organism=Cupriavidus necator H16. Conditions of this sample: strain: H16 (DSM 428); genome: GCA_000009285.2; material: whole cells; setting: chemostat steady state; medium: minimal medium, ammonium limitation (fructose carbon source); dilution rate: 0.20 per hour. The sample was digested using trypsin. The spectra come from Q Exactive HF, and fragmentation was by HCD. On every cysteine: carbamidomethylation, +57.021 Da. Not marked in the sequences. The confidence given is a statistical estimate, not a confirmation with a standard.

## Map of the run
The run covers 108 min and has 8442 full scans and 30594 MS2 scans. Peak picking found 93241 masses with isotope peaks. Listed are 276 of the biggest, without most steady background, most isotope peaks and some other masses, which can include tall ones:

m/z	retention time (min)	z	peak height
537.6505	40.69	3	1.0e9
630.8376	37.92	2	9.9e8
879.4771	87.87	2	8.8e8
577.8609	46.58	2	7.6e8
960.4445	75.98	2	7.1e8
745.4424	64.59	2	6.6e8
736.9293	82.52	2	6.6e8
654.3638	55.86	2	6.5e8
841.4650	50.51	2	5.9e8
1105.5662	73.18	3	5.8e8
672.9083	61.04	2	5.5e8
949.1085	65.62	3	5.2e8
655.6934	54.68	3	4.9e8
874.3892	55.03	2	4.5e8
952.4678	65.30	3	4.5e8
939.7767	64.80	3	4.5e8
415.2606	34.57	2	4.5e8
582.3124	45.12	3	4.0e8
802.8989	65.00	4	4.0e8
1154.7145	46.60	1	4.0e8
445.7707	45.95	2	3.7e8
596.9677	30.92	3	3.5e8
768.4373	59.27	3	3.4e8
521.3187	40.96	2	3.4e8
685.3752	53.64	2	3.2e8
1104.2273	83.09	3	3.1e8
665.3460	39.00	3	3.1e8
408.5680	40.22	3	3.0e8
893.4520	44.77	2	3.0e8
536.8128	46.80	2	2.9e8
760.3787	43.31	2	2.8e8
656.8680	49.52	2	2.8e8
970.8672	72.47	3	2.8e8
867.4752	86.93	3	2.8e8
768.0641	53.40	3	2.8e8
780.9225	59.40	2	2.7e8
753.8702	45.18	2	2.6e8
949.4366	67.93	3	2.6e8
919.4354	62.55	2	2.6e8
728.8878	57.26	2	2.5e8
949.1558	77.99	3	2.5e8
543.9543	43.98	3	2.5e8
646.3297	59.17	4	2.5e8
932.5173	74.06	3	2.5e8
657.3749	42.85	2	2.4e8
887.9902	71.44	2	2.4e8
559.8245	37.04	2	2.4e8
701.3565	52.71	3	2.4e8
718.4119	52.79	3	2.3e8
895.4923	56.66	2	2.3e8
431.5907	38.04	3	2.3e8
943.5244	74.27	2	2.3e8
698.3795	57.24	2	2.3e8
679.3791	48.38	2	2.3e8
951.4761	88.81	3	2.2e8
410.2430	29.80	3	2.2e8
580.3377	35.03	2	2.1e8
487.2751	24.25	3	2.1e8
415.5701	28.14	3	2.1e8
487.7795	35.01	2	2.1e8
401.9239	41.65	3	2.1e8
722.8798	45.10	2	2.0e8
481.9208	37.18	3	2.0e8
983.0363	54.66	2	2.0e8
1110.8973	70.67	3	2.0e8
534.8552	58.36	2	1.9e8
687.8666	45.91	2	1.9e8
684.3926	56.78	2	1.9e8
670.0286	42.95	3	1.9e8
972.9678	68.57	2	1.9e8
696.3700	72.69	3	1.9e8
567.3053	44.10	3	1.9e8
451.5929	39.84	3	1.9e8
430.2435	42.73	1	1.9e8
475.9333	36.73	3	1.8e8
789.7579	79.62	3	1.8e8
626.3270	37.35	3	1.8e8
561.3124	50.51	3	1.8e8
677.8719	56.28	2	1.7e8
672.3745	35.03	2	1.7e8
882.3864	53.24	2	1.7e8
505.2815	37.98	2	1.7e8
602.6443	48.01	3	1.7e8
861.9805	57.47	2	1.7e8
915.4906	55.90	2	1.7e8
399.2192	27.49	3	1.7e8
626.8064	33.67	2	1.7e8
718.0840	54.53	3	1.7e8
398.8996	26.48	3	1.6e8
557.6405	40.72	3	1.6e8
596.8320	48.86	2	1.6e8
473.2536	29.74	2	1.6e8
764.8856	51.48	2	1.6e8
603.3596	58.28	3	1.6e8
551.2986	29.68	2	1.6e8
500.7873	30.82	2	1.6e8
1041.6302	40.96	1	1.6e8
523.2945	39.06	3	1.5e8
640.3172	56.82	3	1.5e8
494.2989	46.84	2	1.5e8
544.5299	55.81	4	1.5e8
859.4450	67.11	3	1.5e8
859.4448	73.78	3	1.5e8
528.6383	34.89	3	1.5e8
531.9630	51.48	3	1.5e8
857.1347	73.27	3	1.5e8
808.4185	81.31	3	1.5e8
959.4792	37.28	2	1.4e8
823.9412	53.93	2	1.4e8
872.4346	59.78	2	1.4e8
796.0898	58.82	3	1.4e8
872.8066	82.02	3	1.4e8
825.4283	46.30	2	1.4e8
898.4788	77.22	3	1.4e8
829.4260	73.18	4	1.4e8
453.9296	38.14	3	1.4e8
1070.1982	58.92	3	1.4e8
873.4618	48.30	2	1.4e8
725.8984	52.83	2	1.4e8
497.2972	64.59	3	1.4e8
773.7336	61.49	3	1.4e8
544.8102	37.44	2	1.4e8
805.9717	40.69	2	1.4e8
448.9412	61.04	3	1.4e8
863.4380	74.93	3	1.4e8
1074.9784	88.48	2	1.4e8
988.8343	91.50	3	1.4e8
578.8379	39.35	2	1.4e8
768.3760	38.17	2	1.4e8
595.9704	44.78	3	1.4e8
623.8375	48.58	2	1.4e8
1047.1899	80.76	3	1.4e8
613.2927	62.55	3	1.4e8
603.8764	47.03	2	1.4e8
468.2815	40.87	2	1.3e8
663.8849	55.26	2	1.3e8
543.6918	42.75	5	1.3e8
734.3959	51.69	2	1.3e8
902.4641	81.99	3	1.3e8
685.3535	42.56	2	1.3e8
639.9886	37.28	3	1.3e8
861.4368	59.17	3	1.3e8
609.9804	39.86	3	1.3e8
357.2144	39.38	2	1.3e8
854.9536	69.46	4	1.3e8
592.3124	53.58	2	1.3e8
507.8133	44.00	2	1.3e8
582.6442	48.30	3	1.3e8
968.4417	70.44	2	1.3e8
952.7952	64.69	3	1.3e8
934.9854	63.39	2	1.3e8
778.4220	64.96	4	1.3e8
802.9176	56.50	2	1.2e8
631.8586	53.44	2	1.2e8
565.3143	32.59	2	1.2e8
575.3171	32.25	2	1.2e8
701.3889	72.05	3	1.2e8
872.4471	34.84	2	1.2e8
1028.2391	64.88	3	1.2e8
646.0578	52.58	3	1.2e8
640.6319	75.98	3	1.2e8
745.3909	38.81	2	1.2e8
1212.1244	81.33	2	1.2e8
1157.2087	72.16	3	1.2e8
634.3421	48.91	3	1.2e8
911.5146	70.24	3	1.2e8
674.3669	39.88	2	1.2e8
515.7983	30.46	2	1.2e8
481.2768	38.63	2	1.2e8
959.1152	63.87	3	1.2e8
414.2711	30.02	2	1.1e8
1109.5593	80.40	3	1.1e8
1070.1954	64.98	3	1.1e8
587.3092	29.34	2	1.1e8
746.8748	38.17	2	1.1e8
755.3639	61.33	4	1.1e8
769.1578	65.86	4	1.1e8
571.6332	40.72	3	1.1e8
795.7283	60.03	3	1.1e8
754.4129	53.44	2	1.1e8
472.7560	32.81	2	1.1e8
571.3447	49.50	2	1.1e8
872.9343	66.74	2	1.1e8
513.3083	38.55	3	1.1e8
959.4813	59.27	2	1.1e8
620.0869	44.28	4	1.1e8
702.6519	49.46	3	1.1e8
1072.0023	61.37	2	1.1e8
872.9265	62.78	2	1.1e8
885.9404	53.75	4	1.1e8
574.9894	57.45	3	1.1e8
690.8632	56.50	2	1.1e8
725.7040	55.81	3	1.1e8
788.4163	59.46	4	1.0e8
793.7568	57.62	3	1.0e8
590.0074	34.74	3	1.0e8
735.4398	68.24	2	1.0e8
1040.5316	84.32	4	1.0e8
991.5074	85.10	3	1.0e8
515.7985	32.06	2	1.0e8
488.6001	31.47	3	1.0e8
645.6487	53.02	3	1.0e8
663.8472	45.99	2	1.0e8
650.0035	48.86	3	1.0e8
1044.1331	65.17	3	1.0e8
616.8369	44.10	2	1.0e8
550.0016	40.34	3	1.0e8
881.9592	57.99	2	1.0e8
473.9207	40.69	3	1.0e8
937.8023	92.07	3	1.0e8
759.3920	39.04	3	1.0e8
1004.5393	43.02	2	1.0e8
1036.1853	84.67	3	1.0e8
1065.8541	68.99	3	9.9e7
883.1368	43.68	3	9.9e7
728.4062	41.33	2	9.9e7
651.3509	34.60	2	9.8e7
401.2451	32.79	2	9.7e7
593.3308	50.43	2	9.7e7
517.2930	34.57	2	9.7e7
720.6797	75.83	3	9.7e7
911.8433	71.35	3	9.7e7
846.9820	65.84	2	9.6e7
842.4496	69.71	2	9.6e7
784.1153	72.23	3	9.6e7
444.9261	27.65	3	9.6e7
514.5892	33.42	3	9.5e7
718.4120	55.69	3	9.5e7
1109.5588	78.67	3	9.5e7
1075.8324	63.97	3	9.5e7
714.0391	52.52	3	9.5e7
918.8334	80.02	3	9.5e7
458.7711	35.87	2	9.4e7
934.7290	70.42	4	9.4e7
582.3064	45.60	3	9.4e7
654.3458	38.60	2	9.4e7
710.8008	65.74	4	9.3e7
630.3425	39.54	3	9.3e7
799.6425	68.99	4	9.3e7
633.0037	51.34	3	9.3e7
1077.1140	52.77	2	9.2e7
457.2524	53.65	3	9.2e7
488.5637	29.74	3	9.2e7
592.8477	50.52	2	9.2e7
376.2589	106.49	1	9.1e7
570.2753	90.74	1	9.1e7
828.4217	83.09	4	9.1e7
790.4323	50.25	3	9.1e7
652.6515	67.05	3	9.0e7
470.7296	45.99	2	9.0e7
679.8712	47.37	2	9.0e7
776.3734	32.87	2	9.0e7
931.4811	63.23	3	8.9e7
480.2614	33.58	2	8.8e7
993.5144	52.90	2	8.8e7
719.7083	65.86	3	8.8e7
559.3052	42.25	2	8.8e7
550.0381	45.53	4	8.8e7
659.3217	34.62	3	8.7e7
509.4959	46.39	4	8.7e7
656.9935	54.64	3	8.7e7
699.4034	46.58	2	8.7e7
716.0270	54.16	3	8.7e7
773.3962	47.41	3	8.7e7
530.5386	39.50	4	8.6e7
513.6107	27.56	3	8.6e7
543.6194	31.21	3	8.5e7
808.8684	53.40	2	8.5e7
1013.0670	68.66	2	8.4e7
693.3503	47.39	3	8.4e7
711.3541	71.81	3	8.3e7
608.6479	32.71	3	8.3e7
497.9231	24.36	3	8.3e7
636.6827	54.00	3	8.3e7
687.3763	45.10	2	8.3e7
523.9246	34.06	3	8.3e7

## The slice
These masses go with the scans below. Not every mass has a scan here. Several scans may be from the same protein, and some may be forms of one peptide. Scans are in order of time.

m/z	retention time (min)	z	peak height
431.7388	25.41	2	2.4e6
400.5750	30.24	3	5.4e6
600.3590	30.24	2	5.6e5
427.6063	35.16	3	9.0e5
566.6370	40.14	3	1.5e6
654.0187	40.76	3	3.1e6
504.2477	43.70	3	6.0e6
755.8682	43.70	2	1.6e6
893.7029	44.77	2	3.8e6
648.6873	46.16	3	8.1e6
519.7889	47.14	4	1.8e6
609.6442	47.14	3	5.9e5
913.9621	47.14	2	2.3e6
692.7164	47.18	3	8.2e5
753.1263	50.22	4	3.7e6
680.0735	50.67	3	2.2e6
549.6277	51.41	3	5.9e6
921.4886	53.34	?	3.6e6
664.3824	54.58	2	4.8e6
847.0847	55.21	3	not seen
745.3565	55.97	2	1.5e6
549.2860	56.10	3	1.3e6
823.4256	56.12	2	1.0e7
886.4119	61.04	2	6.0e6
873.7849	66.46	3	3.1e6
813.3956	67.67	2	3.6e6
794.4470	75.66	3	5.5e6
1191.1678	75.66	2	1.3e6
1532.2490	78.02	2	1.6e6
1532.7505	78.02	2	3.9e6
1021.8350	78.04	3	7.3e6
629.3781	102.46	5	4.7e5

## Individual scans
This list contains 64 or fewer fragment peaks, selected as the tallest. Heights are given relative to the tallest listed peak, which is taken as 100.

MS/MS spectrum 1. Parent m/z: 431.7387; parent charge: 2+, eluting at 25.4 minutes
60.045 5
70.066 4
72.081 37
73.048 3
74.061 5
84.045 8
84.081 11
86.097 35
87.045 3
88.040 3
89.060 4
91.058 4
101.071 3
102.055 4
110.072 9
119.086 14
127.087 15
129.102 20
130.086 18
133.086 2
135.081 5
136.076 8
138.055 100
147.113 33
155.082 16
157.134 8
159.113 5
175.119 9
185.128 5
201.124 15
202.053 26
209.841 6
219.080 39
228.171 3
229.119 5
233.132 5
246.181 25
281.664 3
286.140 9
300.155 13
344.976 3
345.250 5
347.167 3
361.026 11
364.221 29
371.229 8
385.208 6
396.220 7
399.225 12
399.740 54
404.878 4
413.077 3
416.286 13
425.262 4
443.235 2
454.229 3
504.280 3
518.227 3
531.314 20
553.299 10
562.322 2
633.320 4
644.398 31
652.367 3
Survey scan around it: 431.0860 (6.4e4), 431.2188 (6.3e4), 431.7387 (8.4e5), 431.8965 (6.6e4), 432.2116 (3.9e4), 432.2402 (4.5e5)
Possible peptides: {"AM(ox)IDAVVK": 0.99}
Protein: Probable extra-cytoplasmic solute receptor,putative component of transport system, tripartite tricarboxylate transport (TTT) family (H16_A3718, Q0K5E7)
Explained peaks:
  147.113 y1
  246.181 y2
  345.250 y3
  416.286 y4
  531.314 y5
  644.398 y6
  396.220 y7^2
  219.080 b2
  518.227 b5
  129.102 y1-18
  130.086 y1-17
  228.171 y2-18
  364.221 y7-64^2
  155.082 b2-64
  454.229 b5-64
  553.299 b6-64
  652.367 b7-64
  399.740 precursor-64^2
  286.140 int. DAV
  300.155 int. IDA
  385.208 int. DAVV
  399.225 int. IDAV
  72.081 Imm-V
  84.081 Imm-K-17
  86.097 Imm-L/I
  88.040 Imm-D

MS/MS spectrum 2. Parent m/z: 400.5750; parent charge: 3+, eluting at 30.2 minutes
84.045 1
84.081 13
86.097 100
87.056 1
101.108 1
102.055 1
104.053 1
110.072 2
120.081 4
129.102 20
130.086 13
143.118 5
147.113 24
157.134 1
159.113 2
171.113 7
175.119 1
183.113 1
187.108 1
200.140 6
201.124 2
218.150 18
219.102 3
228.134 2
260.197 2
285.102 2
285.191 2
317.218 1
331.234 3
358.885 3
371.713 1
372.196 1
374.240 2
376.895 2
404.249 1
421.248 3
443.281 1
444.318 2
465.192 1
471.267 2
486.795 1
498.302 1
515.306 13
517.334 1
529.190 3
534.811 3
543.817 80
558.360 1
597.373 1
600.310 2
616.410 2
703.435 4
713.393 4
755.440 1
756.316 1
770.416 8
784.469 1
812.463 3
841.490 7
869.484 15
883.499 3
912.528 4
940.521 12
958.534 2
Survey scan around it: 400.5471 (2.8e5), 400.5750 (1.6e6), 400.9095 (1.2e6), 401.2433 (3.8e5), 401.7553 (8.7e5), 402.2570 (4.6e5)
Possible peptides: {"LGGSLRELGVAK": 0.99}
Protein: Probable extra-cytoplasmic solute receptor,putative component of transport system, tripartite tricarboxylate transport (TTT) family (H16_A3718, Q0K5E7)
Explained peaks:
  147.113 y1
  218.150 y2
  317.218 y3
  159.113 y3^2
  374.240 y4
  443.281 y8^2
  486.795 y9^2
  515.306 y10^2
  543.817 y11^2
  171.113 b2
  228.134 b3
  713.393 b7
  883.499 b9
  129.102 y1-18
  130.086 y1-17
  201.124 y2-17
  755.440 y7-17
  534.811 y11-18^2
  143.118 a2
  200.140 a3
  84.045 Imm-E-18
  84.081 Imm-K-17
  86.097 Imm-L/I
  101.108 Imm-K
  102.055 Imm-E
Probable second peptide in the scan: M(ox)HPM(ox)LNIAIK (3+), giving y2 260.197, b2 285.102, y3 331.234, y4 444.318, b4 529.190, y5 558.360, b6 756.316

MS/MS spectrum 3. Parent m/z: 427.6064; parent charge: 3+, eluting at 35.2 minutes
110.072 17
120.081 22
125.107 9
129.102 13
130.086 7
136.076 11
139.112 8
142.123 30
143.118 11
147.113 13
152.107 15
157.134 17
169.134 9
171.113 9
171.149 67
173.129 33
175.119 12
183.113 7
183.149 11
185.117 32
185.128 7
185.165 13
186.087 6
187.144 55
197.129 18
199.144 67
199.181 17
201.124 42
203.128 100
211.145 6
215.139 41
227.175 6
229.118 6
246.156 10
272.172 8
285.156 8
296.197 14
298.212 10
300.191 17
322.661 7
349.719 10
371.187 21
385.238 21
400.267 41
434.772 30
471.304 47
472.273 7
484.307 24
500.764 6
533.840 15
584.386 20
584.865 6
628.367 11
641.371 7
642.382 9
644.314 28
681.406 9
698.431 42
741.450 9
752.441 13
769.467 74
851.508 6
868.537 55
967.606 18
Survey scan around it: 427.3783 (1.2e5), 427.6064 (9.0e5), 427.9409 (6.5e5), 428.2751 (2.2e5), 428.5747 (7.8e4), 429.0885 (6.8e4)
Possible peptides: {"LTVVVANLAPRK": 0.99}
Protein: Methionine--tRNA ligase (metG, Q0K7K0)
Explained peaks:
  147.113 y1
  400.267 y3
  471.304 y4
  584.386 y5
  698.431 y6
  349.719 y6^2
  769.467 y7
  385.238 y7^2
  868.537 y8
  434.772 y8^2
  967.606 y9
  484.307 y9^2
  533.840 y10^2
  215.139 b2
  129.102 y1-18
  130.086 y1-17
  681.406 y6-17
  752.441 y7-17
  851.508 y8-17
  197.129 b2-18
  296.197 b3-18
  187.144 a2
  143.118 int. VA-28
  157.134 int. LA-28
  171.113 int. VA
  171.149 int. VV-28
  173.129 int. TV-28
  183.113 int. TV-18
  185.128 int. LA
  186.087 int. AN
  199.144 int. VV
  201.124 int. TV
  285.156 int. VAN
  298.212 int. VVV
  300.191 int. TVV

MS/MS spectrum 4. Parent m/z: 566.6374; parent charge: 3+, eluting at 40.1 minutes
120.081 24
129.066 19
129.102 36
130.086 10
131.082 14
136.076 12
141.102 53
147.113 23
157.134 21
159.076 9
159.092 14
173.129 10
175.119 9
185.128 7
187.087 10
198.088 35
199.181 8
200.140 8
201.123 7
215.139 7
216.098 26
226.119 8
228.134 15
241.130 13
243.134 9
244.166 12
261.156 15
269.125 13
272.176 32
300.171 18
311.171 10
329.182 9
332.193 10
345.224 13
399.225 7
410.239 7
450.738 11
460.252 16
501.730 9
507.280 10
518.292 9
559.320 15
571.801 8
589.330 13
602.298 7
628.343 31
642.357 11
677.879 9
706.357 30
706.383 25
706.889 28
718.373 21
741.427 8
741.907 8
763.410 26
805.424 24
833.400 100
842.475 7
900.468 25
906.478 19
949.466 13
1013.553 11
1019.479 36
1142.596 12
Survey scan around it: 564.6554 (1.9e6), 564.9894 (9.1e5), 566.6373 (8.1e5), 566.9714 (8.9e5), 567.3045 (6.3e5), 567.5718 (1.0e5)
Possible peptides: {"AGSAGVIELHGNLFANK": 0.99}
Protein: NAD-dependent protein deacylase (cobB, A0AAE5ZDJ9)
Explained peaks:
  147.113 y1
  261.156 y2
  131.082 y2^2
  332.193 y3
  706.383 y6
  763.410 y7
  900.468 y8
  450.738 y8^2
  1013.553 y9
  507.280 y9^2
  1142.596 y10
  571.801 y10^2
  628.343 y11^2
  677.879 y12^2
  741.907 y14^2
  129.066 b2
  216.098 b3
  129.102 y1-18
  130.086 y1-17
  805.424 y16-17^2
  198.088 b3-18
  269.125 b4-18
  228.134 int. AGV
  399.225 int. GVIE
  120.081 Imm-F

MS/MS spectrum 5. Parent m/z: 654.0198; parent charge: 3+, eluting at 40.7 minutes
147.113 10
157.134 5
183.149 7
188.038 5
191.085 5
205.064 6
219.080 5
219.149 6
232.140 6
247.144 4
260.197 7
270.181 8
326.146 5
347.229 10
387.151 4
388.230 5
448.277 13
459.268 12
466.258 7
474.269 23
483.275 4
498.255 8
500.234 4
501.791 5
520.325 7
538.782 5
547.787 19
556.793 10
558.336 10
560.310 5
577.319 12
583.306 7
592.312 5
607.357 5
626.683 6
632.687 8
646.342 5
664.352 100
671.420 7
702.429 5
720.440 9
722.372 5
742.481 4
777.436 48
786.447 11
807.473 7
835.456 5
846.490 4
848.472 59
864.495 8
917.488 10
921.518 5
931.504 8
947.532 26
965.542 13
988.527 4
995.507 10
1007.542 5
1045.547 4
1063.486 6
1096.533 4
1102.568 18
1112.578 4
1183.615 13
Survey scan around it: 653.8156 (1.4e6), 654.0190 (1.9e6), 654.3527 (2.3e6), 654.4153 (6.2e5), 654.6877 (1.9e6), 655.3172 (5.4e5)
Possible peptides: {"VGILHSLSGTM(ox)AISETSLK": 0.99}
Protein: Urea ABC transporter substrate-binding protein (BJN34_05700, A0A1U9UKT3)
Explained peaks:
  147.113 y1
  260.197 y2
  347.229 y3
  448.277 y4
  577.319 y5
  664.352 y6
  777.436 y7
  848.472 y8
  995.507 y9
  498.255 y9^2
  270.181 b3
  520.325 b5
  607.357 b6
  720.440 b7
  807.473 b8
  864.495 b9
  965.542 b10
  483.275 b10^2
  1112.578 b11
  556.793 b11^2
  1183.615 b12
  592.312 b12^2
  646.342 y6-18
  931.504 y9-64
  466.258 y9-64^2
  702.429 b7-18
  846.490 b9-18
  947.532 b10-18
  474.269 b10-18^2
  547.787 b11-18^2
  583.306 b12-18^2
  632.687 precursor-64^3
  191.085 int. M(ox)A-28
  219.080 int. M(ox)A
Probable second peptide in the scan: GM(ox)GGAMDLVAGVGR (2+), giving b2 205.064, y2 232.140, y4 388.230, y5 459.268, y6 558.336, y7 671.420, y8 786.447, y9 917.488, y10 988.527, y11 1045.547, y12 1102.568

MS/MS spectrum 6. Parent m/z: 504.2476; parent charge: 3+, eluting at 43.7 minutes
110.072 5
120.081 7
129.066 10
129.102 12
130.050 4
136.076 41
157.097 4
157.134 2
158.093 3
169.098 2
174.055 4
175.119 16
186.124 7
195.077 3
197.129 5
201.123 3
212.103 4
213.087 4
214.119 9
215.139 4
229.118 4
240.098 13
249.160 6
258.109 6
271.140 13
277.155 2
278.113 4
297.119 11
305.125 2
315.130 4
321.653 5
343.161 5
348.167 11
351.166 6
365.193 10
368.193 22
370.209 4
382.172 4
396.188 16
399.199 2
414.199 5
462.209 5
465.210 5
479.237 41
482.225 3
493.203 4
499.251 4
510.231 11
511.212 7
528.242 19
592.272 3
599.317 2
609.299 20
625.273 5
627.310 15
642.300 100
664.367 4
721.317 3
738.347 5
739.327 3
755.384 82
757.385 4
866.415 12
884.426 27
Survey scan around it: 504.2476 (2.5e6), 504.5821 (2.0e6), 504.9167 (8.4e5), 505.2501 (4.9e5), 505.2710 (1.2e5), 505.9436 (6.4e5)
Possible peptides: {"EQGVNVEIYNW(kyn)R": 0.90}
Protein: Probable extra-cytoplasmic solute receptor,putative component of transport system, tripartite tricarboxylate transport (TTT) family (H16_A3718, Q0K5E7)
Explained peaks:
  175.119 y1
  365.193 y2
  479.237 y3
  642.300 y4
  321.653 y4^2
  755.384 y5
  884.426 y6
  258.109 b2
  315.130 b3
  414.199 b4
  528.242 b5
  627.310 b6
  158.093 y1-17
  348.167 y2-17
  462.209 y3-17
  625.273 y4-17
  866.415 y6-18
  240.098 b2-18
  297.119 b3-18
  396.188 b4-18
  510.231 b5-18
  511.212 b5-17
  609.299 b6-18
  738.347 b7-18
  739.327 b7-17
  599.317 a6
  129.102 int. GV-28
  157.097 int. GV
  186.124 int. VN-28
  201.123 int. VE-28
  214.119 int. VN
  229.118 int. VE
  249.160 int. IY-28
  271.140 int. GVN
  277.155 int. IY
  278.113 int. YN
  305.125 int. NW(kyn)
  343.161 int. NVE
  370.209 int. GVNV
  399.199 int. QGVN
  136.076 Imm-Y

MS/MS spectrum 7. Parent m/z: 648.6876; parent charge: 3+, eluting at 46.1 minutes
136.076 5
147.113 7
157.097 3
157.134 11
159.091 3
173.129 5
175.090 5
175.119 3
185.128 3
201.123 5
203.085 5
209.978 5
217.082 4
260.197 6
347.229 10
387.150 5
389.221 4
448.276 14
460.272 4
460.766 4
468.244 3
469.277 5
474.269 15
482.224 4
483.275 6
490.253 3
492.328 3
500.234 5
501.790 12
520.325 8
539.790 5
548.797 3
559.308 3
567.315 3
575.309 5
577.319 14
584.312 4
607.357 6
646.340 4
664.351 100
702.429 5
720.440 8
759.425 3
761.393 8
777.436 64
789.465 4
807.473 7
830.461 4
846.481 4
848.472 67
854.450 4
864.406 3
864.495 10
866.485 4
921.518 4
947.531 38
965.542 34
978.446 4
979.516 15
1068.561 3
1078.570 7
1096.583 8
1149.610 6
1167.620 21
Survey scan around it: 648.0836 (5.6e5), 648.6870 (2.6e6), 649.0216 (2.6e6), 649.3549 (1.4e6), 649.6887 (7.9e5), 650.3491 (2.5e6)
Compared with scan 5, this peptide measures about 16.00 Da lighter. The peaks in common include that scan's y1, y2, y3, y4, y5, y6, y7 and y8. Moved by the same mass, divided by the ion's charge: that scan's b11 to 1096.583, b11^2 to 548.797, b12 to 1167.620, b12^2 to 584.312, y9 to 979.516.
Possible peptides: {"VGILHSLSGTMAISETSLK": 0.99}
Protein: Urea ABC transporter substrate-binding protein (BJN34_05700, A0A1U9UKT3)
Explained peaks:
  147.113 y1
  260.197 y2
  347.229 y3
  448.276 y4
  577.319 y5
  664.351 y6
  777.436 y7
  389.221 y7^2
  848.472 y8
  979.516 y9
  157.097 b2
  520.325 b5
  607.357 b6
  720.440 b7
  807.473 b8
  864.495 b9
  965.542 b10
  483.275 b10^2
  1096.583 b11
  548.797 b11^2
  1167.620 b12
  584.312 b12^2
  559.308 y5-18
  646.340 y6-18
  759.425 y7-18
  830.461 y8-18
  702.429 b7-18
  789.465 b8-18
  846.481 b9-18
  947.531 b10-18
  474.269 b10-18^2
  1078.570 b11-18
  539.790 b11-18^2
  1149.610 b12-18
  575.309 b12-18^2
  492.328 a5
  157.134 int. AI-28
  173.129 int. SL-28
  175.090 int. MA-28
  185.128 int. AI
  201.123 int. SL
  203.085 int. MA
  217.082 int. SE

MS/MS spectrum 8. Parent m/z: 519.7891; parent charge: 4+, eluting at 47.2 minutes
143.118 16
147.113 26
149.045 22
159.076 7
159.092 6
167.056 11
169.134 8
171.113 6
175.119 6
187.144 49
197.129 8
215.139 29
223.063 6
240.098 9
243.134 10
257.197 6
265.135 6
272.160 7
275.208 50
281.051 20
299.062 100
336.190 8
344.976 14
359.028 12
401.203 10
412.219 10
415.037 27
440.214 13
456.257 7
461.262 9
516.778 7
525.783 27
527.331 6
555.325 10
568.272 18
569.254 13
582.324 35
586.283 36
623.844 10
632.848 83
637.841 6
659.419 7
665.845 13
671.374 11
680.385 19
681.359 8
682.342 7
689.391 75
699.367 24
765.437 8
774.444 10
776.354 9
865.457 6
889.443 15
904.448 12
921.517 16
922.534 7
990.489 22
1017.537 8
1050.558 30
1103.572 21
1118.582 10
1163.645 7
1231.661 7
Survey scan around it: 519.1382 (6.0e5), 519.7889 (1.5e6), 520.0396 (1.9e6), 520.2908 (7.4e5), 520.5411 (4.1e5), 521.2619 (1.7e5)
Possible peptides: {"TGIEQGILTIEFDRIDKK": 0.99}
Protein: Enoyl-CoA hydratase (H16_A0464, Q0KEF7)
Explained peaks:
  147.113 y1
  275.208 y2
  659.419 y5
  774.444 y6
  921.517 y7
  461.262 y7^2
  1050.558 y8
  525.783 y8^2
  1163.645 y9
  582.324 y9^2
  632.848 y10^2
  689.391 y11^2
  159.076 b2
  272.160 b3
  401.203 b4
  586.283 b6
  699.367 b7
  257.197 y2-18
  516.778 y8-18^2
  623.844 y10-18^2
  680.385 y11-18^2
  765.437 y13-18^2
  568.272 b6-18
  569.254 b6-17
  681.359 b7-18
  682.342 b7-17
  671.374 a7
  143.118 int. GI-28
  171.113 int. GI
  187.144 int. LT-28
  197.129 int. LT-18
  215.139 int. LT
  243.134 int. IE

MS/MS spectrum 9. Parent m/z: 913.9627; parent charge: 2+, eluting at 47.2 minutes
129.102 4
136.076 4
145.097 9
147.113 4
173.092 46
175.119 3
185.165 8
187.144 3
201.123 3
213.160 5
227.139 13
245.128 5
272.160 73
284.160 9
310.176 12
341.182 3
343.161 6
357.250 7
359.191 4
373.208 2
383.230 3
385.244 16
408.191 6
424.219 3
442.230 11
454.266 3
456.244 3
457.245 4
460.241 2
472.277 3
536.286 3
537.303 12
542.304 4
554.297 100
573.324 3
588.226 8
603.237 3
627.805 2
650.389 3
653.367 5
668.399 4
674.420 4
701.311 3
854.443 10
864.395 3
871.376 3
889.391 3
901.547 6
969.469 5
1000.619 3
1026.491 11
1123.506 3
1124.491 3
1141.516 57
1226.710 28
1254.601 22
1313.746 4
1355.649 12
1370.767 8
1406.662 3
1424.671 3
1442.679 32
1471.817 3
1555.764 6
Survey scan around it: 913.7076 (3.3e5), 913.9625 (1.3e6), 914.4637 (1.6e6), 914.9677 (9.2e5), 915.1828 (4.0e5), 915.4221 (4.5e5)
Possible peptides: {"TAVISTIN(deam)GDSNVPFYK": 0.99}
Protein: Urea ABC transporter substrate-binding protein (BJN34_05700, A0A1U9UKT3)
Explained peaks:
  147.113 y1
  310.176 y2
  457.245 y3
  554.297 y4
  653.367 y5
  854.443 y7
  969.469 y8
  1026.491 y9
  1141.516 y10
  1254.601 y11
  627.805 y11^2
  1355.649 y12
  1442.679 y13
  1555.764 y14
  173.092 b2
  272.160 b3
  385.244 b4
  472.277 b5
  573.324 b6
  129.102 y1-18
  536.286 y4-18
  1123.506 y10-18
  1124.491 y10-17
  1424.671 y13-18
  454.266 b5-18
  668.399 b7-18
  145.097 a2
  357.250 a4
  185.165 int. VI-28
  201.123 int. IS
  213.160 int. VI
  245.128 int. PF
  408.191 int. PFY
  136.076 Imm-Y

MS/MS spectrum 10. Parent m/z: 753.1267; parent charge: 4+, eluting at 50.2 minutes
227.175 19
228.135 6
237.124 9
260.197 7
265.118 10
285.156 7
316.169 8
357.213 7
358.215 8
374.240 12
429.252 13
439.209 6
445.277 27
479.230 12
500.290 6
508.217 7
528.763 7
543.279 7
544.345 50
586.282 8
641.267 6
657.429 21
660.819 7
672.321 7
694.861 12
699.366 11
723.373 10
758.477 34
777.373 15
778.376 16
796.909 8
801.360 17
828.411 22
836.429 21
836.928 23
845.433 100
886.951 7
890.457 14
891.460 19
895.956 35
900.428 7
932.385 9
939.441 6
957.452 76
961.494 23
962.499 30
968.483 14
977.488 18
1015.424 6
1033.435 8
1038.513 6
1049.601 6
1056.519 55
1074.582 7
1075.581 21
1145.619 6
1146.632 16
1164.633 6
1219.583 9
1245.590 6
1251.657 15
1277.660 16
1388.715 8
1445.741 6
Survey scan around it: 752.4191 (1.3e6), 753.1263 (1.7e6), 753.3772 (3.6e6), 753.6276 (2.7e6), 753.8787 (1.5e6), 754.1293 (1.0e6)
Possible peptides: {"GVADKDIEEVYTPFGHSDYQTIVANIK": 0.99}
Protein: Urea ABC transporter substrate-binding protein (BJN34_05700, A0A1U9UKT3)
Explained peaks:
  260.197 y2
  374.240 y3
  445.277 y4
  544.345 y5
  657.429 y6
  758.477 y7
  1049.601 y9
  1164.633 y10
  1251.657 y11
  1388.715 y12
  694.861 y12^2
  1445.741 y13
  723.373 y13^2
  796.909 y14^2
  845.433 y15^2
  895.956 y16^2
  977.488 y17^2
  228.135 b3
  586.282 b6
  699.366 b7
  828.411 b8
  957.452 b9
  479.230 b9^2
  1056.519 b10
  528.763 b10^2
  1219.583 b11
  660.819 b12^2
  357.213 y3-17
  836.429 y15-18^2
  886.951 y16-18^2
  968.483 y17-18^2
  939.441 b9-18
  1038.513 b10-18
  237.124 int. YT-28
  265.118 int. YT
  285.156 int. VAN
  439.209 int. PFGH
  641.267 int. PFGHSD
  836.928 y15-18^2 iso1
Probable second peptide in the scan: ILMALALTQTNDAK (2+), giving b2 227.175, b3 358.215, b4 429.252, y7 777.373, y8 890.457, y9 961.494, y10 1074.582, y11 1145.619

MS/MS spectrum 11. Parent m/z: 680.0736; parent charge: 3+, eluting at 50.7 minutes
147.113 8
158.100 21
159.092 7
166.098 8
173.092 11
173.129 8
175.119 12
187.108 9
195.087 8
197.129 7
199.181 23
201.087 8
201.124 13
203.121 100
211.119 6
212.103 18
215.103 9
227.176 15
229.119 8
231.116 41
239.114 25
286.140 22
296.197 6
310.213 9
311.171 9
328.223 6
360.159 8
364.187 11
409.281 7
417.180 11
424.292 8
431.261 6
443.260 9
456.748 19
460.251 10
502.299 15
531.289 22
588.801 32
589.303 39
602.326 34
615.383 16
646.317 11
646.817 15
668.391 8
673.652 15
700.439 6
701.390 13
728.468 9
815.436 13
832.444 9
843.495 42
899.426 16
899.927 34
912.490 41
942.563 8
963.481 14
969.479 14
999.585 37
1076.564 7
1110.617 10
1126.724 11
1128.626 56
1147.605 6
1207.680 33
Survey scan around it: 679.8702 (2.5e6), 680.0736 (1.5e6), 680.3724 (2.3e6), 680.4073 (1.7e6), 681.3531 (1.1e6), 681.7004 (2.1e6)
Possible peptides: {"LLTVYLKPVVPNVAAGVER": 0.99}
Protein: Methionine--tRNA ligase (metG, Q0K7K0)
Explained peaks:
  175.119 y1
  460.251 y4
  531.289 y5
  602.326 y6
  701.390 y7
  815.436 y8
  912.490 y9
  456.748 y9^2
  1110.617 y11
  1207.680 y12
  668.391 y13^2
  227.176 b2
  328.223 b3
  1126.724 b10
  310.213 b3-18
  409.281 b4-18
  199.181 a2
  286.140 int. GVE
  296.197 int. PVV
  311.171 int. VPN
  364.187 int. TVY
  424.292 int. KPVV
  502.299 int. YLKP

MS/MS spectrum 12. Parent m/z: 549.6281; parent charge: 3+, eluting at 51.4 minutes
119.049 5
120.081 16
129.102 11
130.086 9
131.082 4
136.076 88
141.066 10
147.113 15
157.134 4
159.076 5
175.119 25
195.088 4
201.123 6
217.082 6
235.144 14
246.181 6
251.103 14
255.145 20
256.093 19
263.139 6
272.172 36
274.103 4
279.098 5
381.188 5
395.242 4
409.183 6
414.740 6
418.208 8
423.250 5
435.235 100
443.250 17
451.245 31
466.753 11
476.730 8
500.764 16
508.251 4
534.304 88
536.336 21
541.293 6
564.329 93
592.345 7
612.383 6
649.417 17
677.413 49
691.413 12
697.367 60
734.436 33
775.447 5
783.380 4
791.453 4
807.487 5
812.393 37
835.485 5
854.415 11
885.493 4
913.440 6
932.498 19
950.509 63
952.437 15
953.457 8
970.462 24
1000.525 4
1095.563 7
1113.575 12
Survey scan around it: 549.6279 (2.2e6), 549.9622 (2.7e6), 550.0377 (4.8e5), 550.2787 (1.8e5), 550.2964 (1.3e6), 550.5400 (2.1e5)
Possible peptides: {"RFFLLGTDYVYPR": 0.99}
Protein: Urea ABC transporter substrate-binding protein (BJN34_05700, A0A1U9UKT3)
Explained peaks:
  175.119 y1
  272.172 y2
  435.235 y3
  534.304 y4
  697.367 y5
  812.393 y6
  913.440 y7
  970.462 y8
  451.245 b3
  564.329 b4
  677.413 b5
  734.436 b6
  835.485 b7
  950.509 b8
  1113.575 b9
  255.145 y2-17
  418.208 y3-17
  476.730 y8-18^2
  932.498 b8-18
  466.753 b8-18^2
  1095.563 b9-18
  423.250 a3
  536.336 a4
  649.417 a5
  807.487 a7
  131.082 int. GT-28
  141.066 int. GT-18
  159.076 int. GT
  217.082 int. TD
  235.144 int. YV-28
  251.103 int. DY-28
  256.093 int. GTD-18
  263.139 int. YV
  274.103 int. GTD
  279.098 int. DY
  120.081 Imm-F
  136.076 Imm-Y

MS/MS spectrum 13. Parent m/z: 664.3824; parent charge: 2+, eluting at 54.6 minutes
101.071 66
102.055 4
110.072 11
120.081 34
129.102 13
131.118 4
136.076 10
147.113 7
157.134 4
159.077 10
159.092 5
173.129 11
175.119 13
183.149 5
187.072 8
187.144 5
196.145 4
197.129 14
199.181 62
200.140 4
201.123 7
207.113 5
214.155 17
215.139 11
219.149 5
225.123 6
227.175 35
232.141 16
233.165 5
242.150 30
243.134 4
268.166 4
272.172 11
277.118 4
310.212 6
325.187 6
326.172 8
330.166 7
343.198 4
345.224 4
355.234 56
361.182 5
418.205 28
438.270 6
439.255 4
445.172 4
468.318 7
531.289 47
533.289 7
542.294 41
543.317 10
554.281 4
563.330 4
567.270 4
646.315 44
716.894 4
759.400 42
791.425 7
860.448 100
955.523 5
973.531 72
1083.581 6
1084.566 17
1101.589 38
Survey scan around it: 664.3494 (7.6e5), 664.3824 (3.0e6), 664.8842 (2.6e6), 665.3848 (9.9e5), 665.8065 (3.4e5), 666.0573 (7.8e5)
Possible peptides: {"LLQLTLDLGEGR": 0.99}
Protein: Methionine--tRNA ligase (metG, Q0K7K0)
Explained peaks:
  175.119 y1
  232.141 y2
  361.182 y3
  418.205 y4
  531.289 y5
  646.315 y6
  759.400 y7
  860.448 y8
  973.531 y9
  1101.589 y10
  227.175 b2
  355.234 b3
  468.318 b4
  955.523 y9-18
  1083.581 y10-18
  1084.566 y10-17
  542.294 y10-18^2
  199.181 a2
  159.077 int. GE-28
  187.072 int. GE
  187.144 int. LT-28
  197.129 int. LT-18
  214.155 int. LQ-28
  215.139 int. LT
  242.150 int. LQ
  325.187 int. QLT-18
  330.166 int. TLD
  343.198 int. QLT
  101.071 Imm-Q
  102.055 Imm-E

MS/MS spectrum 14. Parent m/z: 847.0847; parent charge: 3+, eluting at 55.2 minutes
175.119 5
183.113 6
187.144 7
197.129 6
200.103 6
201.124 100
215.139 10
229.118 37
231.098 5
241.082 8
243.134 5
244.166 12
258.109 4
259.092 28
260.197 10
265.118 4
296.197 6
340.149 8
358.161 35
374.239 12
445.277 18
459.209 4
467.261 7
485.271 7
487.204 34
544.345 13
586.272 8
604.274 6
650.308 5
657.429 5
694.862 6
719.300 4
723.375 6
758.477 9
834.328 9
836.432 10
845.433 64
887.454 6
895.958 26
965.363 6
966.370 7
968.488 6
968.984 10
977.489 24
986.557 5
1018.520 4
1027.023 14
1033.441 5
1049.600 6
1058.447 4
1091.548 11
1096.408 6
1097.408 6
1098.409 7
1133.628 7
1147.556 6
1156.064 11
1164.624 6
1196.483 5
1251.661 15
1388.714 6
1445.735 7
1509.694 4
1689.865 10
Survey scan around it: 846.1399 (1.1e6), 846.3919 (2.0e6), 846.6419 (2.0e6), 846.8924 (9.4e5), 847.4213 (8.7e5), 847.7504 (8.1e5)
Compared with scan 10, the neutral mass is about 470.25 Da lighter. Recurring here: scan 10's y11, y12, y12^2, y13, y13^2, y15^2, y16^2 and y17^2. Shifted by that mass: scan 10's b7 to 229.118 (b2 here), b8 to 358.161 (b3 here), b9 to 487.204 (b4 here), b10 to 586.272 (b5 here).
Possible peptides: {"DIEEVYTPFGHSDYQTIVANIK": 0.99}
Protein: Urea ABC transporter substrate-binding protein (BJN34_05700, A0A1U9UKT3)
Explained peaks:
  260.197 y2
  374.239 y3
  445.277 y4
  544.345 y5
  657.429 y6
  758.477 y7
  1049.600 y9
  1164.624 y10
  1251.661 y11
  1388.714 y12
  694.862 y12^2
  1445.735 y13
  723.375 y13^2
  1689.865 y15
  845.433 y15^2
  895.958 y16^2
  977.489 y17^2
  1027.023 y18^2
  1091.548 y19^2
  1156.064 y20^2
  229.118 b2
  358.161 b3
  487.204 b4
  586.272 b5
  836.432 y15-18^2
  968.488 y17-18^2
  968.984 y17-17^2
  1147.556 y20-17^2
  340.149 b3-18
  201.124 a2
  459.209 a4
  187.144 int. TI-28
  197.129 int. TI-18
  215.139 int. TI
  231.098 int. EE-28
  241.082 int. EE-18
  243.134 int. IE
  259.092 int. EE
  265.118 int. YT

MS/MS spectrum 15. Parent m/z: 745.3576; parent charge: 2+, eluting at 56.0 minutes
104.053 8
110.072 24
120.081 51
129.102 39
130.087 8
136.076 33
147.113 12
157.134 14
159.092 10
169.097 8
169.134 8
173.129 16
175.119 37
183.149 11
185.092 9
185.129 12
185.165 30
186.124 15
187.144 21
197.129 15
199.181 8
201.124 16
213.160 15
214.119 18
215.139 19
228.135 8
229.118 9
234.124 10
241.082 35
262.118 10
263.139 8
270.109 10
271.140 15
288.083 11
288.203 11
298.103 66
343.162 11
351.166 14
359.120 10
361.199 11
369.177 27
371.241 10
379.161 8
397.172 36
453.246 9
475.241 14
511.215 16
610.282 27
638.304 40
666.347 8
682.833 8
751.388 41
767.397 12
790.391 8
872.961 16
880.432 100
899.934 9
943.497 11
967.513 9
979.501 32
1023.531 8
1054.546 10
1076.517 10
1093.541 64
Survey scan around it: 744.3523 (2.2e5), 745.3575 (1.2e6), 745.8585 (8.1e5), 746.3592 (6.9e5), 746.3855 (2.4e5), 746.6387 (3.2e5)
Possible peptides: {"EQ(-nh3)GVNVEIYNWR": 0.75}
Protein: Probable extra-cytoplasmic solute receptor,putative component of transport system, tripartite tricarboxylate transport (TTT) family (H16_A3718, Q0K5E7), if the peptide is right
Explained peaks:
  175.119 y1
  361.199 y2
  475.241 y3
  638.304 y4
  751.388 y5
  880.432 y6
  979.501 y7
  1093.541 y8
  241.082 b2
  298.103 b3
  397.172 b4
  511.215 b5
  610.282 b6
  1076.517 y8-17
  379.161 b4-18
  270.109 a3
  369.177 a4
  186.124 int. VN-28
  201.124 int. VE-28
  214.119 int. VN
  229.118 int. VE
  271.140 int. GVN
  343.162 int. NVE
  136.076 Imm-Y
  159.092 Imm-W

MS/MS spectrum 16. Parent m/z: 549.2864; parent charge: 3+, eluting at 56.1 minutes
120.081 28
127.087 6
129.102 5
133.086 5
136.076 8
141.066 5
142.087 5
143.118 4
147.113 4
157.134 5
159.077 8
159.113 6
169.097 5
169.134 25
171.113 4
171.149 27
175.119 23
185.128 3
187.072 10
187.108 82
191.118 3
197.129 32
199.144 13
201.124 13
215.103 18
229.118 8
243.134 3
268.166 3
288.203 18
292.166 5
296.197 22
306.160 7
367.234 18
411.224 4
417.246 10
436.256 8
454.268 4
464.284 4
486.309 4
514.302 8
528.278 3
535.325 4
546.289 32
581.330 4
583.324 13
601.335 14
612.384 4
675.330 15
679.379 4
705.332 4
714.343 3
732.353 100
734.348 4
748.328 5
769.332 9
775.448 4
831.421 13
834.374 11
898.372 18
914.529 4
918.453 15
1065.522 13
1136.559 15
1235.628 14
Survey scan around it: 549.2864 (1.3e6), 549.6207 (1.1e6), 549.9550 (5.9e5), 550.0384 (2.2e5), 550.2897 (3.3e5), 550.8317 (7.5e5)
Possible peptides: {"DVPVVAFSVGEEELR": 0.99}
Protein: Urea ABC transporter substrate-binding protein (BJN34_05700, A0A1U9UKT3)
Explained peaks:
  175.119 y1
  288.203 y2
  417.246 y3
  546.289 y4
  675.330 y5
  732.353 y6
  831.421 y7
  918.453 y8
  1065.522 y9
  1136.559 y10
  1235.628 y11
  215.103 b2
  411.224 b4
  581.330 b6
  528.278 y4-18
  714.343 y6-18
  187.108 a2
  143.118 int. VA-28
  159.077 int. GE-28
  169.134 int. VP-28
  171.113 int. VA
  171.149 int. VV-28
  187.072 int. GE
  197.129 int. VP
  199.144 int. VV
  243.134 int. EL
  296.197 int. VPV
  367.234 int. PVVA
  514.302 int. PVVAF
  601.335 int. PVVAFS
  120.081 Imm-F

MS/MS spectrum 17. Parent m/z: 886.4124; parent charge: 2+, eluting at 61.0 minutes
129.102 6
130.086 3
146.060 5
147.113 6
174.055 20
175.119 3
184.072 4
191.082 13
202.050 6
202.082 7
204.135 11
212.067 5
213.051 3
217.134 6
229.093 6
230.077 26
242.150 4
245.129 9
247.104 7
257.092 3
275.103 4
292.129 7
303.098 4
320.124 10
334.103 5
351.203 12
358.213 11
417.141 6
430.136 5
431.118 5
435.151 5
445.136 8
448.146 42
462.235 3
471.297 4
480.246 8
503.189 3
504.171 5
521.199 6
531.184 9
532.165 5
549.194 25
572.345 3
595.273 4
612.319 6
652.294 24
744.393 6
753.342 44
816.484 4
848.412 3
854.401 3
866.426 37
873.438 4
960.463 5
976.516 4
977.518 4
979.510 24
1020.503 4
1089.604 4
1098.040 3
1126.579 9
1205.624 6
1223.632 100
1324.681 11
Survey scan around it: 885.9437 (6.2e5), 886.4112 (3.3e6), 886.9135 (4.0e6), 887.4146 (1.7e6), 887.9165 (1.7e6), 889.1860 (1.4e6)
Possible peptides: {"NDW(diox)TPFLLTGDEFGK": 0.90}
Protein: Probable extra-cytoplasmic solute receptor,putative component of transport system, tripartite tricarboxylate transport (TTT) family (H16_A3718, Q0K5E7)
Explained peaks:
  147.113 y1
  204.135 y2
  351.203 y3
  480.246 y4
  595.273 y5
  652.294 y6
  753.342 y7
  866.426 y8
  979.510 y9
  1126.579 y10
  1223.632 y11
  612.319 y11^2
  1324.681 y12
  230.077 b2
  448.146 b3
  549.194 b4
  129.102 y1-18
  130.086 y1-17
  462.235 y4-18
  848.412 y8-18
  1205.624 y11-18
  212.067 b2-18
  213.051 b2-17
  430.136 b3-18
  431.118 b3-17
  531.184 b4-18
  532.165 b4-17
  202.082 a2
  521.199 a4
  217.134 int. PF-28
  245.129 int. PF
  292.129 int. W(diox)T-28
  320.124 int. W(diox)T
  334.103 int. DW(diox)
  358.213 int. PFL
  417.141 int. DW(diox)T-18
  435.151 int. DW(diox)T
  471.297 int. PFLL
  572.345 int. PFLLT

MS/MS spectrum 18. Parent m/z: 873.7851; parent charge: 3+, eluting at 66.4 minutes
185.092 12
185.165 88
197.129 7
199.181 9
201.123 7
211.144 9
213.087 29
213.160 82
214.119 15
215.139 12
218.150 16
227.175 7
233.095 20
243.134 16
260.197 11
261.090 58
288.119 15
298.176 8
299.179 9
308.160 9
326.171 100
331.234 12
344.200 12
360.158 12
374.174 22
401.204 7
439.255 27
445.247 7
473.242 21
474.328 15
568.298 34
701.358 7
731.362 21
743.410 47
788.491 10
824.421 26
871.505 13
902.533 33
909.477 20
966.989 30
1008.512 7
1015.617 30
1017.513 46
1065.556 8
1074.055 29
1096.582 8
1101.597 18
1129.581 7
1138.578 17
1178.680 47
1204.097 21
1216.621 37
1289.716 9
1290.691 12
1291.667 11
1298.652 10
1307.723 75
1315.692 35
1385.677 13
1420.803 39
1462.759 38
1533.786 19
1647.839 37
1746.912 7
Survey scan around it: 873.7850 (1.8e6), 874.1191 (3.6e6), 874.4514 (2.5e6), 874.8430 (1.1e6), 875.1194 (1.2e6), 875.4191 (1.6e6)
Possible peptides: {"LVMELTDAVNAFVDTEKPWELAK": 0.99}
Protein: Methionine--tRNA ligase (metG, Q0K7K0)
Explained peaks:
  218.150 y2
  331.234 y3
  743.410 y6
  871.505 y7
  1101.597 y9
  1216.621 y10
  1315.692 y11
  1462.759 y12
  1533.786 y13
  1647.839 y14
  824.421 y14^2
  1746.912 y15
  909.477 y16^2
  966.989 y17^2
  1017.513 y18^2
  1074.055 y19^2
  1138.578 y20^2
  1204.097 y21^2
  213.160 b2
  344.200 b3
  473.242 b4
  201.123 y2-17
  1298.652 y11-17
  1008.512 y18-18^2
  1129.581 y20-18^2
  185.165 a2
  445.247 a4
  197.129 int. LT-18
  214.119 int. VN
  215.139 int. LT
  233.095 int. ME-28
  243.134 int. EL
  261.090 int. ME
  288.119 int. TDA
  360.158 int. VME
  374.174 int. MEL
  401.204 int. LTDA

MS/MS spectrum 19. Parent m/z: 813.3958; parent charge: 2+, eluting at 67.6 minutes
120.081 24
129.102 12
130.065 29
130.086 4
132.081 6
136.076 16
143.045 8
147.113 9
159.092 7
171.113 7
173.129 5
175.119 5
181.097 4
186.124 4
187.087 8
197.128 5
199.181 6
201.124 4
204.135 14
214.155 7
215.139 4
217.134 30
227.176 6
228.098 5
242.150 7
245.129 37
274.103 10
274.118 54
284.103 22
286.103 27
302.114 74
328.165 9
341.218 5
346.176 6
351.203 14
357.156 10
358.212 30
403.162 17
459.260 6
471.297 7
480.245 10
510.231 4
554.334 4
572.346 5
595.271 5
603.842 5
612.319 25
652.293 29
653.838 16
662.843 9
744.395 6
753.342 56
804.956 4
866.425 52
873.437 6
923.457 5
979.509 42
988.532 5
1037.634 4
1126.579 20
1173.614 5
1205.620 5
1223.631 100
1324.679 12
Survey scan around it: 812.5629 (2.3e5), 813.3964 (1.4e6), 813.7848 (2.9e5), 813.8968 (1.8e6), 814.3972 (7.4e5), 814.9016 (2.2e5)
Compared with scan 17, the neutral mass is about 146.03 Da lighter. Shared peaks include that scan's y6, y7, y8, y9, y10, y11, y11^2 and y12. Shifted by that mass: that scan's b3 to 302.114 (b2 here), b4 to 403.162 (b3 here).
Possible peptides: {"DWTPFLLTGDEFGK": 0.99}
Protein: Probable extra-cytoplasmic solute receptor,putative component of transport system, tripartite tricarboxylate transport (TTT) family (H16_A3718, Q0K5E7)
Explained peaks:
  147.113 y1
  204.135 y2
  351.203 y3
  480.245 y4
  595.271 y5
  652.293 y6
  753.342 y7
  866.425 y8
  979.509 y9
  1126.579 y10
  1223.631 y11
  612.319 y11^2
  1324.679 y12
  662.843 y12^2
  302.114 b2
  403.162 b3
  129.102 y1-18
  130.086 y1-17
  186.124 y2-18
  1205.620 y11-18
  653.838 y12-18^2
  284.103 b2-18
  274.118 a2
  197.128 int. LT-18
  199.181 int. LL-28
  215.139 int. LT
  217.134 int. PF-28
  227.176 int. LL
  245.129 int. PF
  274.103 int. TGD
  328.165 int. TPF-18
  346.176 int. TPF
  358.212 int. PFL
  459.260 int. TPFL
  471.297 int. PFLL
  572.346 int. PFLLT
  120.081 Imm-F
  159.092 Imm-W

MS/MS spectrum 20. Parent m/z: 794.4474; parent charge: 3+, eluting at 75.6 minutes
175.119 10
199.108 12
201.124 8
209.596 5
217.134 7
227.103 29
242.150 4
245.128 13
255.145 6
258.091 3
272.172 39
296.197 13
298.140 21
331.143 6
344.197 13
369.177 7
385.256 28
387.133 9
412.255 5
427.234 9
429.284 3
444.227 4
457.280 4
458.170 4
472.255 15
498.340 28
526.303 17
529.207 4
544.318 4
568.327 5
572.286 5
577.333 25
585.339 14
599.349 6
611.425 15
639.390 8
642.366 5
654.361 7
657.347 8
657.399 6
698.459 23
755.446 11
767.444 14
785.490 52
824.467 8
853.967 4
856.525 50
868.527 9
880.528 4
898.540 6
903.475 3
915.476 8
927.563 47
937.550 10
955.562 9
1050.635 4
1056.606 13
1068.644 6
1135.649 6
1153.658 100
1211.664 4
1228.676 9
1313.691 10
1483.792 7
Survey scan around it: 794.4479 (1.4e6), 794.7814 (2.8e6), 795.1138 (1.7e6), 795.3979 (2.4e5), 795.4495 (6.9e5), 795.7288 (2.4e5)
Possible peptides: {"LSLPFVQLGLCPEAASSLLLPR": 0.99}
Protein: Enoyl-CoA hydratase (H16_A0464, Q0KEF7)
Explained peaks:
  175.119 y1
  272.172 y2
  385.256 y3
  498.340 y4
  611.425 y5
  698.459 y6
  785.490 y7
  856.525 y8
  927.563 y9
  1056.606 y10
  1153.658 y11
  577.333 y11^2
  1313.691 y12
  657.347 y12^2
  1483.792 y14
  201.124 b2
  657.399 b6
  898.540 b8
  955.562 b9
  1068.644 b10
  1228.676 b11
  255.145 y2-17
  1135.649 y11-18
  568.327 y11-18^2
  853.967 y16-18^2
  296.197 b3-18
  639.390 b6-18
  767.444 b7-18
  880.528 b8-18
  937.550 b9-18
  1050.635 b10-18
  199.108 int. PE-28
  217.134 int. PF-28
  227.103 int. PE
  242.150 int. QL
  245.128 int. PF
  258.091 int. CP
  298.140 int. PEA
  331.143 int. GLC
  344.197 int. PFV
  369.177 int. PEAA
  387.133 int. CPE
  412.255 int. QLGL
  444.227 int. LGLC
  457.280 int. LPFV
  458.170 int. CPEA
  472.255 int. PFVQ
  585.339 int. PFVQL
  642.366 int. PFVQLG

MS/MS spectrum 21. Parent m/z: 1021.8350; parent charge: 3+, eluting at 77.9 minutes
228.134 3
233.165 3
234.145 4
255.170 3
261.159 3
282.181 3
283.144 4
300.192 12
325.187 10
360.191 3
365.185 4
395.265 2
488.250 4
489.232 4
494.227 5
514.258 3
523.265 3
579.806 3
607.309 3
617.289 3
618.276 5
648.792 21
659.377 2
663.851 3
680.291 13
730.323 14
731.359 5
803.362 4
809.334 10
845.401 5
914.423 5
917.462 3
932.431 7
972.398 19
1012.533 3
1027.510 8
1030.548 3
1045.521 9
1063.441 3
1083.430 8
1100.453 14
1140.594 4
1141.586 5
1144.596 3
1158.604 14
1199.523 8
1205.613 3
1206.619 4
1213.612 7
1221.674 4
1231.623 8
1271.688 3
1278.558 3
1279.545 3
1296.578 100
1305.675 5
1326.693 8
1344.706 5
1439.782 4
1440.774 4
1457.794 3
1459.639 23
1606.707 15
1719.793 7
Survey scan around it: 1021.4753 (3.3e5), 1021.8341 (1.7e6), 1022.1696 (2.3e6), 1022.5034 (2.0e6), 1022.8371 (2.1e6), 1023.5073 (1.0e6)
Possible peptides: {"SVLPVYEELNSLLFYPVQYEGEEMSK": 0.99}
Protein: Urea ABC transporter substrate-binding protein (BJN34_05700, A0A1U9UKT3)
Explained peaks:
  234.145 y2
  365.185 y3
  494.227 y4
  680.291 y6
  809.334 y7
  972.398 y8
  1100.453 y9
  1199.523 y10
  1296.578 y11
  648.792 y11^2
  1459.639 y12
  730.323 y12^2
  1606.707 y13
  1719.793 y14
  300.192 b3
  659.377 b6
  917.462 b8
  1030.548 b9
  1144.596 b10
  1231.623 b11
  1344.706 b12
  1457.794 b13
  1083.430 y9-17
  1278.558 y11-18
  1279.545 y11-17
  282.181 b3-18
  1012.533 b9-18
  1213.612 b11-18
  1326.693 b12-18
  1439.782 b13-18
  1440.774 b13-17
  228.134 int. LN
  233.165 int. LF-28
  261.159 int. LF
  325.187 int. PVQ
  360.191 int. PVY
  488.250 int. YPVQ
  489.232 int. PVYE
  617.289 int. PVQYE
  618.276 int. PVYEE
  731.359 int. PVYEEL

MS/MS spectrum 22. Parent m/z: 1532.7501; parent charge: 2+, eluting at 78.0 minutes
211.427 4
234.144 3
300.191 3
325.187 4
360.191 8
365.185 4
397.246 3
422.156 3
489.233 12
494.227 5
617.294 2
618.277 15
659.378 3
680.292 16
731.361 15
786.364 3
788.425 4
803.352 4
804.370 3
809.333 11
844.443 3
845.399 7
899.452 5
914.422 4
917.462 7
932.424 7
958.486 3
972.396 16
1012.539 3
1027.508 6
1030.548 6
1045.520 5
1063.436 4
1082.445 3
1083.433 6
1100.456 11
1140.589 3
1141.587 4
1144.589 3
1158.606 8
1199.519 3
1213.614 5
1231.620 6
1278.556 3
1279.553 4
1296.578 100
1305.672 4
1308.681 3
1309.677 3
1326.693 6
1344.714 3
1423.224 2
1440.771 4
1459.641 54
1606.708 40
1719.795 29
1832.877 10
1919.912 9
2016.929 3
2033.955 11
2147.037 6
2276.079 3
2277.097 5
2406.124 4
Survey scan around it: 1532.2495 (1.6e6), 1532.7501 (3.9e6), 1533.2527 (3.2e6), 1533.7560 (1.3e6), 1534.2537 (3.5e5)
Possible peptides: {"SVLPVYEELNSLLFYPVQYEGEEMSK with an M+1 precursor": 0.99}
Protein: Urea ABC transporter substrate-binding protein (BJN34_05700, A0A1U9UKT3)
Explained peaks:
  234.144 y2
  365.185 y3
  494.227 y4
  680.292 y6
  809.333 y7
  972.396 y8
  1100.456 y9
  1199.519 y10
  1296.578 y11
  1459.641 y12
  1606.708 y13
  1719.795 y14
  1832.877 y15
  1919.912 y16
  2033.955 y17
  2147.037 y18
  2276.079 y19
  300.191 b3
  397.246 b4
  659.378 b6
  788.425 b7
  917.462 b8
  1030.548 b9
  1144.589 b10
  1231.620 b11
  1344.714 b12
  1082.445 y9-18
  1083.433 y9-17
  1278.556 y11-18
  1279.553 y11-17
  2016.929 y17-17
  899.452 b8-18
  1012.539 b9-18
  1213.614 b11-18
  1326.693 b12-18
  1440.771 b13-17
  325.187 int. PVQ
  360.191 int. PVY
  422.156 int. YEE
  489.233 int. PVYE
  617.294 int. PVQYE
  618.277 int. PVYEE
  731.361 int. PVYEEL
  2277.097 y19 iso1

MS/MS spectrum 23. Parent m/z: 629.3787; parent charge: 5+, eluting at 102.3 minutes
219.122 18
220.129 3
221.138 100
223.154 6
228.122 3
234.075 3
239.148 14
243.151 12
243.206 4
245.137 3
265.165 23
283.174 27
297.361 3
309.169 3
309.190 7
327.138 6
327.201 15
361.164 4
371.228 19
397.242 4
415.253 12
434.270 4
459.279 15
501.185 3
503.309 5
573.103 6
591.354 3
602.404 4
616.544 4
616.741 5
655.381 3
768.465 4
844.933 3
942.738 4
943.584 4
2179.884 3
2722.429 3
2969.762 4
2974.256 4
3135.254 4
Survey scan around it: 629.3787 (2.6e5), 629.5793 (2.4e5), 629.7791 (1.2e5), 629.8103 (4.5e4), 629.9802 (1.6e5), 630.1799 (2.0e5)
Possible peptides: unidentified

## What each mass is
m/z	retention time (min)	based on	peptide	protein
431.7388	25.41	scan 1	AM(ox)IDAVVK	Probable extra-cytoplasmic solute receptor,putative component of transport system, tripartite tricarboxylate transport (TTT) family (Q0K5E7)
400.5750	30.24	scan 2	LGGSLRELGVAK	Probable extra-cytoplasmic solute receptor,putative component of transport system, tripartite tricarboxylate transport (TTT) family (Q0K5E7)
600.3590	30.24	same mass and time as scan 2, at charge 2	LGGSLRELGVAK	Probable extra-cytoplasmic solute receptor,putative component of transport system, tripartite tricarboxylate transport (TTT) family (Q0K5E7)
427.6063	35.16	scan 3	LTVVVANLAPRK	metG
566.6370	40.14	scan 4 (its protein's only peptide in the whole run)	AGSAGVIELHGNLFANK	cobB (rests on one peptide)
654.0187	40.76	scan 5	VGILHSLSGTM(ox)AISETSLK	Urea ABC transporter substrate-binding protein (A0A1U9UKT3)
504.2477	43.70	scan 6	EQGVNVEIYNW(kyn)R	Probable extra-cytoplasmic solute receptor,putative component of transport system, tripartite tricarboxylate transport (TTT) family (Q0K5E7)
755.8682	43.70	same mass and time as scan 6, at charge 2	EQGVNVEIYNW(kyn)R	Probable extra-cytoplasmic solute receptor,putative component of transport system, tripartite tricarboxylate transport (TTT) family (Q0K5E7)
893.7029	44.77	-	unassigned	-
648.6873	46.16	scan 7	VGILHSLSGTMAISETSLK	Urea ABC transporter substrate-binding protein (A0A1U9UKT3)
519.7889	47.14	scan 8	TGIEQGILTIEFDRIDKK	Enoyl-CoA hydratase (Q0KEF7)
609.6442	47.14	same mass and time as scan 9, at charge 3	TAVISTIN(deam)GDSNVPFYK	Urea ABC transporter substrate-binding protein (A0A1U9UKT3)
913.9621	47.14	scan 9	TAVISTIN(deam)GDSNVPFYK	Urea ABC transporter substrate-binding protein (A0A1U9UKT3)
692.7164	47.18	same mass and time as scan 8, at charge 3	TGIEQGILTIEFDRIDKK	Enoyl-CoA hydratase (Q0KEF7)
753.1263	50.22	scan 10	GVADKDIEEVYTPFGHSDYQTIVANIK	Urea ABC transporter substrate-binding protein (A0A1U9UKT3)
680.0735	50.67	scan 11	LLTVYLKPVVPNVAAGVER	metG
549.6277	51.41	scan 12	RFFLLGTDYVYPR	Urea ABC transporter substrate-binding protein (A0A1U9UKT3)
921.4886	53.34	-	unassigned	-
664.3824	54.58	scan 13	LLQLTLDLGEGR	metG
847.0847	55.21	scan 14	DIEEVYTPFGHSDYQTIVANIK	Urea ABC transporter substrate-binding protein (A0A1U9UKT3)
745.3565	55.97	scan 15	EQ(-nh3)GVNVEIYNWR (uncertain)	Probable extra-cytoplasmic solute receptor,putative component of transport system, tripartite tricarboxylate transport (TTT) family (Q0K5E7), if the peptide is right
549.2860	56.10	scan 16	DVPVVAFSVGEEELR	Urea ABC transporter substrate-binding protein (A0A1U9UKT3)
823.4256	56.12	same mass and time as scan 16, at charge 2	DVPVVAFSVGEEELR	Urea ABC transporter substrate-binding protein (A0A1U9UKT3)
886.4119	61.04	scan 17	NDW(diox)TPFLLTGDEFGK	Probable extra-cytoplasmic solute receptor,putative component of transport system, tripartite tricarboxylate transport (TTT) family (Q0K5E7)
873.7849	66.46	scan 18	LVMELTDAVNAFVDTEKPWELAK	metG
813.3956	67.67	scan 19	DWTPFLLTGDEFGK	Probable extra-cytoplasmic solute receptor,putative component of transport system, tripartite tricarboxylate transport (TTT) family (Q0K5E7)
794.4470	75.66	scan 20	LSLPFVQLGLCPEAASSLLLPR	Enoyl-CoA hydratase (Q0KEF7)
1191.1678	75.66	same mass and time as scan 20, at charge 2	LSLPFVQLGLCPEAASSLLLPR	Enoyl-CoA hydratase (Q0KEF7)
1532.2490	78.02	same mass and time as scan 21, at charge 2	SVLPVYEELNSLLFYPVQYEGEEMSK	Urea ABC transporter substrate-binding protein (A0A1U9UKT3)
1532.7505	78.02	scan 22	SVLPVYEELNSLLFYPVQYEGEEMSK with an M+1 precursor	Urea ABC transporter substrate-binding protein (A0A1U9UKT3)
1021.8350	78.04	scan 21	SVLPVYEELNSLLFYPVQYEGEEMSK	Urea ABC transporter substrate-binding protein (A0A1U9UKT3)
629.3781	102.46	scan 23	unassigned	-

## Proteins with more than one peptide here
- Scans 1, 2, 6, 17 and 19: 5 peptides of Probable extra-cytoplasmic solute receptor,putative component of transport system, tripartite tricarboxylate transport (TTT) family (H16_A3718, Q0K5E7). These scans cover residues 241-252, 267-274, 288-302 and 311-322 of its 322 residues. Scan 15 may belong here too.
- Scans 3, 11, 13 and 18: 4 peptides of Methionine--tRNA ligase (metG, Q0K7K0). These scans cover residues 447-469, 490-508, 603-614 and 635-646 of its 686 residues.
- Scans 5, 7, 9, 10, 12, 14, 16, 21 and 22: 7 peptides of Urea ABC transporter substrate-binding protein (BJN34_05700, A0A1U9UKT3). These scans cover residues 34-52, 114-139, 169-181, 195-221, 229-245 and 256-270 of its 418 residues.
- Scans 8 and 20: 2 peptides of Enoyl-CoA hydratase (H16_A0464, Q0KEF7). These scans cover residues 5-22 and 127-148 of its 258 residues.